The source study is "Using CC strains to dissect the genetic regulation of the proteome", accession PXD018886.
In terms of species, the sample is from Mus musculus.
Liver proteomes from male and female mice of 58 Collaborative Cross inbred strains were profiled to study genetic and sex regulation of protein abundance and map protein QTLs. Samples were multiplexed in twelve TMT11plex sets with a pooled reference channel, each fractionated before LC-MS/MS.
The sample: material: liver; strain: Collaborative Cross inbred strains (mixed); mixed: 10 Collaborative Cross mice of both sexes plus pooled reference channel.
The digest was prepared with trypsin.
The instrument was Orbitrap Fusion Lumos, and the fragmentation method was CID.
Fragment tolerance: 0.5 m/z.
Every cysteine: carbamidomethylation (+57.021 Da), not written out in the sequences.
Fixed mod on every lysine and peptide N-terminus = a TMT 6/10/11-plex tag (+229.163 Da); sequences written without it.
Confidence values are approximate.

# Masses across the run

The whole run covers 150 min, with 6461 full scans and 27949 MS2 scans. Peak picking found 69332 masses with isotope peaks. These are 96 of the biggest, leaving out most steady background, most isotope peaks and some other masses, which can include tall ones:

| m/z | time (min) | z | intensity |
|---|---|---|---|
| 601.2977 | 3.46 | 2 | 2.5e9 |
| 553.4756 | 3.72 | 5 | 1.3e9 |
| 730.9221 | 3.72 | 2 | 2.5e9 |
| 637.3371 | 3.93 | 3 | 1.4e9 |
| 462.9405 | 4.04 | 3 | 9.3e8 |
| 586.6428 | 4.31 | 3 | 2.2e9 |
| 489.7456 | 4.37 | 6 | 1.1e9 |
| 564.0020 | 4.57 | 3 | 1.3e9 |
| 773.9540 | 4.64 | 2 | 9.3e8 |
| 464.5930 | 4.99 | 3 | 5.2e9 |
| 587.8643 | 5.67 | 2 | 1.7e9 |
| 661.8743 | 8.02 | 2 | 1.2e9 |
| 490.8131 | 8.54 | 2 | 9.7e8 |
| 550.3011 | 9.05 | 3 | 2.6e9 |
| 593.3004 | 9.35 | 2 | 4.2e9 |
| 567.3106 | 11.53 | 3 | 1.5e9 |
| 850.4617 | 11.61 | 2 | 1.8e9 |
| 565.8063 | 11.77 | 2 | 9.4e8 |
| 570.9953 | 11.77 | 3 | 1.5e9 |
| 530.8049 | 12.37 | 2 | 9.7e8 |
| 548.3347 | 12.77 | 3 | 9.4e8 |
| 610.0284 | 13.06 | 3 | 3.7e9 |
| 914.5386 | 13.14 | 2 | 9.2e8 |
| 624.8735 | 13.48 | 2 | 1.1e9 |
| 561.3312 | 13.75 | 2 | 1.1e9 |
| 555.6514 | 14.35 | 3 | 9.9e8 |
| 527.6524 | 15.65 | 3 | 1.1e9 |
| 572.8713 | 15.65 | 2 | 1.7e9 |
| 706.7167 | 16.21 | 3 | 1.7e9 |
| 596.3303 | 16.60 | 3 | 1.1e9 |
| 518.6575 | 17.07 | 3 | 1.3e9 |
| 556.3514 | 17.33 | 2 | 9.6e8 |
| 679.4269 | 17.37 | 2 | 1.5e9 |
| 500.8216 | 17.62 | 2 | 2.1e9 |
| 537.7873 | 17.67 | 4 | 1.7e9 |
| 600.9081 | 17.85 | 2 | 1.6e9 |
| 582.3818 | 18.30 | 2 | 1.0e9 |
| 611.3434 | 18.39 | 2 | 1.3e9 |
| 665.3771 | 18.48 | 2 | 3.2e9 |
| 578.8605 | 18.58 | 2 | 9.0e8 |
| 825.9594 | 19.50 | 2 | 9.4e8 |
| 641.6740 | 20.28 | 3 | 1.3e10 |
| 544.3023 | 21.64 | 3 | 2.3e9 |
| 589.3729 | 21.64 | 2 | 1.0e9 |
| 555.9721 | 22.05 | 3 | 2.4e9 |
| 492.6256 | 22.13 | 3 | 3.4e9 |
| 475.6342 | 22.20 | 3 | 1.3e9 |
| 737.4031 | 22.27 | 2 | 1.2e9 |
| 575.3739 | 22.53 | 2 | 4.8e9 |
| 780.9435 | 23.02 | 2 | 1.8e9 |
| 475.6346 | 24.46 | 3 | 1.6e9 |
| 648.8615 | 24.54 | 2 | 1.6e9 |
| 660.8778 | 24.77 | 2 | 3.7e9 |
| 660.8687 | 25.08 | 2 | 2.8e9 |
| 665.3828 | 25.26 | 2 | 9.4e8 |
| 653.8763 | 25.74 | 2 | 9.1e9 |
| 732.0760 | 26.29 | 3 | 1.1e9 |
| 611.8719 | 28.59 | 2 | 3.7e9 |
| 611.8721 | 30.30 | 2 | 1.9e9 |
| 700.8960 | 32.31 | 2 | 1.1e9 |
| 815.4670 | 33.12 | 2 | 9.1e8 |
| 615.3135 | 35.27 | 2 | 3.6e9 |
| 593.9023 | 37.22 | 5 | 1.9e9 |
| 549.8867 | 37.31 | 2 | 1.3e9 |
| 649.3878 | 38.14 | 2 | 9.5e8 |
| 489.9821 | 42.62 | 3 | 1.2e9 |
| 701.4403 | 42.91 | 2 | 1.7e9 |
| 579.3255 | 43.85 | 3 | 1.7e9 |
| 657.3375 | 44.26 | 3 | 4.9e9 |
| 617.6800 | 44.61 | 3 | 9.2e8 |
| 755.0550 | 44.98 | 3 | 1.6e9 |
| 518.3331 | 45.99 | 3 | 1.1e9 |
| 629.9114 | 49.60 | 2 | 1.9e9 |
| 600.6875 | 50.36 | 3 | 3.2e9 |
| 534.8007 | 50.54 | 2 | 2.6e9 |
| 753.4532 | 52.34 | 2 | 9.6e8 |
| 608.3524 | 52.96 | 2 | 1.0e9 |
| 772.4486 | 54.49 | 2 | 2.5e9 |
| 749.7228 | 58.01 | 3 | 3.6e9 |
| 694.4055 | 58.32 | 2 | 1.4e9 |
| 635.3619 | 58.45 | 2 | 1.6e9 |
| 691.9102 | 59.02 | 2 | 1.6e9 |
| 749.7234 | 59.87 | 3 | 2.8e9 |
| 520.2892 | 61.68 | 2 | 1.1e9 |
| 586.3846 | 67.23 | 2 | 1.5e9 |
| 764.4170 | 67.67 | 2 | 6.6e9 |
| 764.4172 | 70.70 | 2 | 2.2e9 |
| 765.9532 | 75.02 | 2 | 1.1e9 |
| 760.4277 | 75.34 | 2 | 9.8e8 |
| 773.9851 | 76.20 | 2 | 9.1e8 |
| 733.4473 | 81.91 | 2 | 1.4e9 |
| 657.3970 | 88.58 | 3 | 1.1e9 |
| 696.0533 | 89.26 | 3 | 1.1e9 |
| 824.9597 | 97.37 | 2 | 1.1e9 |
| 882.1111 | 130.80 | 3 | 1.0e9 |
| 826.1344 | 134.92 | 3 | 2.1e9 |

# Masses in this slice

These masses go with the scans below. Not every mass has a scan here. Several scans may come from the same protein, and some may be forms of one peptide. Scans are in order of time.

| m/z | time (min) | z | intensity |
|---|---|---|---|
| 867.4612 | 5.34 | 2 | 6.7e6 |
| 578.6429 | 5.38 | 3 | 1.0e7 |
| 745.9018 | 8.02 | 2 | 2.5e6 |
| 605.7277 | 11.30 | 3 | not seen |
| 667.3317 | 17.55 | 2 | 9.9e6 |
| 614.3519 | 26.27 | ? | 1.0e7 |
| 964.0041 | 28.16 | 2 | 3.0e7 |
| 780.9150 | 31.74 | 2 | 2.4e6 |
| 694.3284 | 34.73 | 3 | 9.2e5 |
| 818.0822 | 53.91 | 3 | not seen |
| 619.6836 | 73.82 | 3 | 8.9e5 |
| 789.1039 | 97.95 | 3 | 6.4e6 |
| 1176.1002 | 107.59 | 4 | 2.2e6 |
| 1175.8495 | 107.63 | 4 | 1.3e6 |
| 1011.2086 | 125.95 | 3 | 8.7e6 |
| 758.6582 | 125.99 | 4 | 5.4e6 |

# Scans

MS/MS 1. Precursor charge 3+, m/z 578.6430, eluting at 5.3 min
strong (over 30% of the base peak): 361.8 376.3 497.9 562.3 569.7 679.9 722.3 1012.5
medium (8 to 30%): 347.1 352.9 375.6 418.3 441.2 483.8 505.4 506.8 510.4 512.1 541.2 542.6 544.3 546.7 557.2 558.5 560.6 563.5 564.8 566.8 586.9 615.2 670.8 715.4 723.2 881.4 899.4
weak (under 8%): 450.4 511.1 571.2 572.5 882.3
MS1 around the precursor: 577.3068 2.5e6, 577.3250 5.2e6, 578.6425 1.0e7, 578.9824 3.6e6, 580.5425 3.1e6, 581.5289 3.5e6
Peak assignments: y4^2+ (361.8), y1 (376.3), y5^2+ (418.3), b6-H2O^2+ (441.2), b6^2+ (450.4), b7-H2O^2+ (497.9), y2 (505.4), b7^2+ (506.8), y7^2+ (510.4), y3-H2O (544.3), y3 (562.3), y3 13C (563.5), b8^2+ (586.9), b9^2+ (615.2), b10-H2O^2+ (670.8), b10^2+ (679.9), b4 (715.4), y4 (722.3), y4 13C (723.2), b6 (899.4), b7 (1012.5)
Top candidate: IQEDPSLCGEK
Match probability: 99%
Source protein: COMM domain-containing protein 9 (Commd9, Q8K2Q0)

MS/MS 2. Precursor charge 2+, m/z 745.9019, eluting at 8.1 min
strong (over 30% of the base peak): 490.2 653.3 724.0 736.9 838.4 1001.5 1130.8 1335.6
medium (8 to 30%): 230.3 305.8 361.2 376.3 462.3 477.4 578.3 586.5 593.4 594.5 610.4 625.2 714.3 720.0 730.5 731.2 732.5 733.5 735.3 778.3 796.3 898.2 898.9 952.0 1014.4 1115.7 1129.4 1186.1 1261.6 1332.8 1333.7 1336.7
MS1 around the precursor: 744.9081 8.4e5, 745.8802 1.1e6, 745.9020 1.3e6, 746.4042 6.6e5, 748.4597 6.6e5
Peak assignments: b1 (361.2), y1 (376.3), a2 (462.3), y2 (477.4), b2 (490.2), y3 (578.3), b3 (653.3), prec-H2O^2+ (736.9), y5 (838.4), y6 (1001.5), b6 (1014.4), b7 (1115.7), y7 (1130.8)
Top candidate: MEYPYTTK
Match probability: 99%
Source protein: Protein ABHD1 (Abhd1, Q9QZC8)

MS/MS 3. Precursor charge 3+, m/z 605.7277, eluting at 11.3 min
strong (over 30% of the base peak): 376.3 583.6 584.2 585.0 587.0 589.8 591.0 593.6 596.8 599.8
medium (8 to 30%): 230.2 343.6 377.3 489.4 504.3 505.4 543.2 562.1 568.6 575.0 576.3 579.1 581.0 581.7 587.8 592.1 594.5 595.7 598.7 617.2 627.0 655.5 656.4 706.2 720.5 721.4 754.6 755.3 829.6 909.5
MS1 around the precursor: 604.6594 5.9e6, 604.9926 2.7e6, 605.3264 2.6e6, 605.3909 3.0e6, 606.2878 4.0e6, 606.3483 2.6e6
Peak assignments: y1 (376.3), y1 13C (377.3), y2 (504.3), b6^2+ (543.2), b7-H2O^2+ (591.0), y3 (617.2), b9^2+ (720.5)
Top candidate: KVPQSSILQK
Match probability: 99%
Source protein: Myosin light chain kinase, smooth muscle (Mylk, Q6PDN3)

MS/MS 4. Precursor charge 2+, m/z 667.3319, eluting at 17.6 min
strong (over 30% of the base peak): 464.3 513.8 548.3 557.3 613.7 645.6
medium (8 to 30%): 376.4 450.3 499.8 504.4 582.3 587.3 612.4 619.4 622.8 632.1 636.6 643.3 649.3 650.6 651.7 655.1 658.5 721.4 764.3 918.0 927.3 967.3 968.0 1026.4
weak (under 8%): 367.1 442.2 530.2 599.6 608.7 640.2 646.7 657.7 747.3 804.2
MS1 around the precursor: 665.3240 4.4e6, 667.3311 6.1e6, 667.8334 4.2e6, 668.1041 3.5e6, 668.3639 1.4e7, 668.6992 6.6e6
Peak assignments: b1 (367.1), b6^2+ (464.3), b7^2+ (513.8), b2 (530.2), b8^2+ (557.3), b3 (587.3), b9^2+ (622.8), y6-H2O (632.1), prec-H2O^2+ (658.5), y7 (747.3), y8 (804.2), b6 (927.3), y9 (967.3), b7 (1026.4)
Top candidate: HYGPGWVSMA
Match probability: 99%
Source protein: Peptidyl-prolyl cis-trans isomerase B (Ppib, P24369)

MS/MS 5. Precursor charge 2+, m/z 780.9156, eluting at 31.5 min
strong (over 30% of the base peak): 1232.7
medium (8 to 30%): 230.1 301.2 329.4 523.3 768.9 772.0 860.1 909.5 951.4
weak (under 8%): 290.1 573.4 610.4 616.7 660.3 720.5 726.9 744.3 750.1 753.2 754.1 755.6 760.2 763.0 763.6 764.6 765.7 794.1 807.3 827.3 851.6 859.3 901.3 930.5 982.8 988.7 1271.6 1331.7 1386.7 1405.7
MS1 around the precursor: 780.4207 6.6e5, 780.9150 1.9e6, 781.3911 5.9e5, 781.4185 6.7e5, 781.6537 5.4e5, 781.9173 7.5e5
Peak assignments: y2 (290.1), a1 (301.2), b1 (329.4), y5 (573.4), b4 (610.4), y12^2+ (616.7), y6 (660.3), prec-H2O^2+ (772.0), y7 (807.3), y9 (951.4), b8 (988.7), y12 (1232.7), b11 (1271.6), b12 (1386.7)
Top candidate: VPAIGSFSPGEDR
Match probability: 99%
Source protein: Myosin light chain kinase, smooth muscle (Mylk, Q6PDN3)

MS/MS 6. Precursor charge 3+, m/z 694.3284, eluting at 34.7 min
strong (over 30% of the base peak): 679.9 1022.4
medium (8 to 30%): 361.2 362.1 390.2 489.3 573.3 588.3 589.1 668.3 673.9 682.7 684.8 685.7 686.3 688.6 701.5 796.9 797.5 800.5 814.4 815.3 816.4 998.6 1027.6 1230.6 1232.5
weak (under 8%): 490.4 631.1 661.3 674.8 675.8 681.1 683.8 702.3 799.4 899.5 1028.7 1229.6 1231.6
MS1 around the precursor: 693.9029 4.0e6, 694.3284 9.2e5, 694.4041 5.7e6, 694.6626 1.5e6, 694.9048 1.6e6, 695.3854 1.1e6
Peak assignments: no assignments
Top candidate: none found

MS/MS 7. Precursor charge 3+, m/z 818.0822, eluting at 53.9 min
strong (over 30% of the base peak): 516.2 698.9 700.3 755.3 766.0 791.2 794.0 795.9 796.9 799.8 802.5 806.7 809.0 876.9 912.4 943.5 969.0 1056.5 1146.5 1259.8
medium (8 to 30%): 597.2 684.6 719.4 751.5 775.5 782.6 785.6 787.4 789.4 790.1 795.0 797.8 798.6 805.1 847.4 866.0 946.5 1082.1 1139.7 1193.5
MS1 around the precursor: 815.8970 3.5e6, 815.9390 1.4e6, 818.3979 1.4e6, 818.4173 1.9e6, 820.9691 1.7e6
Peak assignments: y4 (516.2), y10^2+ (597.2), b11^2+ (698.9), y6 (700.3), b4 (719.4), b12^2+ (755.3), b6 (847.4), b14^2+ (876.9), b15^2+ (912.4), y8 (943.5), b7 (946.5), b16^2+ (969.0), y9 (1056.5), b18^2+ (1082.1), b19^2+ (1139.7), b9 (1146.5), y10 (1193.5)
Top candidate: SICEAGVAELHIQDALPEDR
Match probability: 99%
Source protein: Myosin light chain kinase, smooth muscle (Mylk, Q6PDN3)

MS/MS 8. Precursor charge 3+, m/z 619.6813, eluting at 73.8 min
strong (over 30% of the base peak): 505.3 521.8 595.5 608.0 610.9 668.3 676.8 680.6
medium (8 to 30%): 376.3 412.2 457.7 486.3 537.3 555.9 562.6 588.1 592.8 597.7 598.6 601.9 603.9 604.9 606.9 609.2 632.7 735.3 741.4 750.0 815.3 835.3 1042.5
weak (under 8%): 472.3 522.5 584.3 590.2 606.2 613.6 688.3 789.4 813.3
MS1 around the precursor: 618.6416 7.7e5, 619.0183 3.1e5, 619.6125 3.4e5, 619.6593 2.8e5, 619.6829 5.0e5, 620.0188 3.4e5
Peak assignments: y1 (376.3), b7^2+ (457.7), y6^2+ (472.3), b8^2+ (486.3), y2 (505.3), y7^2+ or b9^2+ (521.8), b4 (584.3), y8-H2O^2+ (592.8), b10^2+ (595.5), y8^2+ (601.9), prec-H2O^3+ (613.6), y3 (668.3), b11^2+ (676.8), b12^2+ (741.4), y4 or b6 (815.3), y7 or b9 (1042.5)
Top candidate: LAAVACVGAFYEK
Match probability: 99%
Source protein: HEAT repeat-containing protein 5B (Heatr5b, Q8C547)

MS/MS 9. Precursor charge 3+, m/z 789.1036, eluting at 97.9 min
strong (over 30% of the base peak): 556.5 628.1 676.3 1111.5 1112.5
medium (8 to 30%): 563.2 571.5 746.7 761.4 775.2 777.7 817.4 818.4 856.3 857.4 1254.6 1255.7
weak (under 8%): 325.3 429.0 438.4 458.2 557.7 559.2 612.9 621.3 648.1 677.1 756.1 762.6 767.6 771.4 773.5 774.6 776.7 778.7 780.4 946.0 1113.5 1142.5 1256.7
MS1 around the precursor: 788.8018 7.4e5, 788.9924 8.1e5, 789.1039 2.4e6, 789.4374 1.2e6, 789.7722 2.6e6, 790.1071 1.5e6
Peak assignments: y4 (458.2), y11^2+ (556.5), y5 (559.2), b8^2+ (571.5), y12^2+ (612.9), b3 (621.3), b10^2+ (676.3), b12-H2O^2+ or b12-NH3^2+ (746.7), y15^2+ (775.2), b5 (817.4), y8 (856.3), y8 13C (857.4), y11 (1111.5), b9 (1254.6)
Top candidate: YEVPVPLNIPSAPLSTPEGR
Match probability: 90%
Source protein: Sucrase-isomaltase, intestinal (Mgam, A0A571BF69)

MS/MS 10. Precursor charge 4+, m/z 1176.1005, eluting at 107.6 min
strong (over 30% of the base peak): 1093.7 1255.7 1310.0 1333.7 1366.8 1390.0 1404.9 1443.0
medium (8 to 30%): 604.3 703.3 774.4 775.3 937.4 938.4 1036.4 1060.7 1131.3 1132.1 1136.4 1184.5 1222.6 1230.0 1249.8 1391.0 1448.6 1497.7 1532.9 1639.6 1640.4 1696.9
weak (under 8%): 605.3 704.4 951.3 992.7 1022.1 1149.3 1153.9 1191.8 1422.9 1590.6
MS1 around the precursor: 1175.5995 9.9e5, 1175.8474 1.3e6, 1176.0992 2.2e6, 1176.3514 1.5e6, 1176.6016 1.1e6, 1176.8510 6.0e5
Peak assignments: y3 (604.3), y4 (703.3), y4 13C (704.4), y5 (774.4), y5 13C (775.3), y6 (937.4), y6 13C (938.4), b15^2+ (951.3), b25^3+ (1022.1), y7 (1036.4), b27^3+ (1093.7), b28^3+ (1131.3), b18^2+ or b8-H2O (1136.4), y28^3+ (1153.9), b29^3+ (1184.5), b22^2+ (1390.0), y10-H2O (1404.9), y10 (1422.9), b25^2+ (1532.9), b27^2+ (1639.6)
Top candidate: VPTHIVDYSEAEQSDEQLHQEISQANVICIVYAVNNK picked at isotope +2
Match probability: 75%
Also possible: VPTHIVDYSEAEQ(deam)SDEQLHQEISQANVICIVYAVNNK picked at isotope +1 (confidence 5%)
A deamidated peptide is hard to tell from a heavier isotope of the unmodified one.
Source protein: Mitochondrial Rho GTPase 1 (Rhot1, Q8BG51), if the peptide is right

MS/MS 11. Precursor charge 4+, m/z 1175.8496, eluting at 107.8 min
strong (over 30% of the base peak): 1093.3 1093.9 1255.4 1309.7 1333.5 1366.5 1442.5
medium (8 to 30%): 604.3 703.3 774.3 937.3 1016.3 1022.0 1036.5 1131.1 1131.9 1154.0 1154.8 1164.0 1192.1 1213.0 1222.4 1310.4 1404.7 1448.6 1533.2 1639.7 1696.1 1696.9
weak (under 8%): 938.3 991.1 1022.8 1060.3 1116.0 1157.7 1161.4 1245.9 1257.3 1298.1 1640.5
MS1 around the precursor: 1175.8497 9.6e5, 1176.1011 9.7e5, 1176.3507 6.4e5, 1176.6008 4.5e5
Peak assignments: y3 (604.3), y4 (703.3), y5 (774.3), y6 (937.3), y6 13C (938.3), y7 (1036.5), b26^3+ (1060.3), b27^3+ (1093.3), b28^3+ (1131.1), y9 (1309.7), b21^2+ (1333.5), y10-H2O (1404.7), b25^2+ (1533.2), b27^2+ (1639.7), b28^2+ (1696.1)
Top candidate: VPTHIVDYSEAEQSDEQLHQEISQANVICIVYAVNNK picked at isotope +1
Match probability: 80%
Source protein: Mitochondrial Rho GTPase 1 (Rhot1, Q8BG51), if the peptide is right

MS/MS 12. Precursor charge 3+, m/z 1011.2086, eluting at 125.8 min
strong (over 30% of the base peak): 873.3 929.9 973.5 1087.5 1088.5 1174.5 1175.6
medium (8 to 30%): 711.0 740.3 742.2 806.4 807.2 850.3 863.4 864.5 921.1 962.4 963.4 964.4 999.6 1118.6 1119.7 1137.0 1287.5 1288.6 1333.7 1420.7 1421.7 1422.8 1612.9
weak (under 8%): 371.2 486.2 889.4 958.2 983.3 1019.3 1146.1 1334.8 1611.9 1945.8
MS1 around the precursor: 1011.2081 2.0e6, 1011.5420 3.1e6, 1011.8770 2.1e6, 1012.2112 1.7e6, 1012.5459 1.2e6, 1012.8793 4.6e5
Peak assignments: y3 (371.2), y4 (486.2), b11^2+ (711.0), y7 (742.2), y15^2+ (806.4), y16^2+ (850.3), b5 (863.4), b14^2+ (873.3), y8 (889.4), b15^2+ (929.9), b6 (962.4), b7 (1019.3), y10 (1087.5), y10 13C (1088.5), b8 (1118.6), b8 13C (1119.7), b19-H2O^2+ or b19-NH3^2+ (1137.0), b19^2+ (1146.1), y11 (1174.5), y11 13C (1175.6), y12 (1287.5), y12 13C (1288.6), b10 (1333.7), b10 13C (1334.8), b11 (1420.7), y15 (1611.9)
Top candidate: PFIFEVGVSQSPQVLSPTFGAQDPVR
Match probability: 99%
Source protein: Secernin-2 (Scrn2, Q8VCA8)

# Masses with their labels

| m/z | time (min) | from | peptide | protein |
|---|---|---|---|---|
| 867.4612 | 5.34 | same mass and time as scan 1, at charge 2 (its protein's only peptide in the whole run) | IQEDPSLCGEK | Commd9 (rests on one peptide) |
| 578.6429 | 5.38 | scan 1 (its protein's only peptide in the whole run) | IQEDPSLCGEK | Commd9 (rests on one peptide) |
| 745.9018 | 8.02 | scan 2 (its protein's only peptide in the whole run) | MEYPYTTK | Abhd1 (rests on one peptide) |
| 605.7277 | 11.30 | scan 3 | KVPQSSILQK | Mylk |
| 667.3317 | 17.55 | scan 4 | HYGPGWVSMA | Ppib |
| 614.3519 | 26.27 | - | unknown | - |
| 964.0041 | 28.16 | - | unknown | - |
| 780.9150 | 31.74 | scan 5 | VPAIGSFSPGEDR | Mylk |
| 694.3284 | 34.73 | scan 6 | unknown | - |
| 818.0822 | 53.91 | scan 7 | SICEAGVAELHIQDALPEDR | Mylk |
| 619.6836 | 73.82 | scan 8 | LAAVACVGAFYEK | Heatr5b |
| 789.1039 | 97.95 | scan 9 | YEVPVPLNIPSAPLSTPEGR | Mgam |
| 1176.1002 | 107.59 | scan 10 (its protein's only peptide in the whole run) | VPTHIVDYSEAEQSDEQLHQEISQANVICIVYAVNNK picked at isotope +2 (uncertain) | Rhot1, if the peptide is right (rests on one peptide) |
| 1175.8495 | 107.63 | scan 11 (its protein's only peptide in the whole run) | VPTHIVDYSEAEQSDEQLHQEISQANVICIVYAVNNK picked at isotope +1 (uncertain) | Rhot1, if the peptide is right (rests on one peptide) |
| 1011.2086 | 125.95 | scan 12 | PFIFEVGVSQSPQVLSPTFGAQDPVR | Scrn2 |
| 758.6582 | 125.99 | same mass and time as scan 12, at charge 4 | PFIFEVGVSQSPQVLSPTFGAQDPVR | Scrn2 |

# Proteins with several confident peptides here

- Scans 3, 5 and 7: 3 peptides of Myosin light chain kinase, smooth muscle (Mylk, Q6PDN3). These scans cover residues 321-330, 348-360 and 547-566 of its 1941 residues.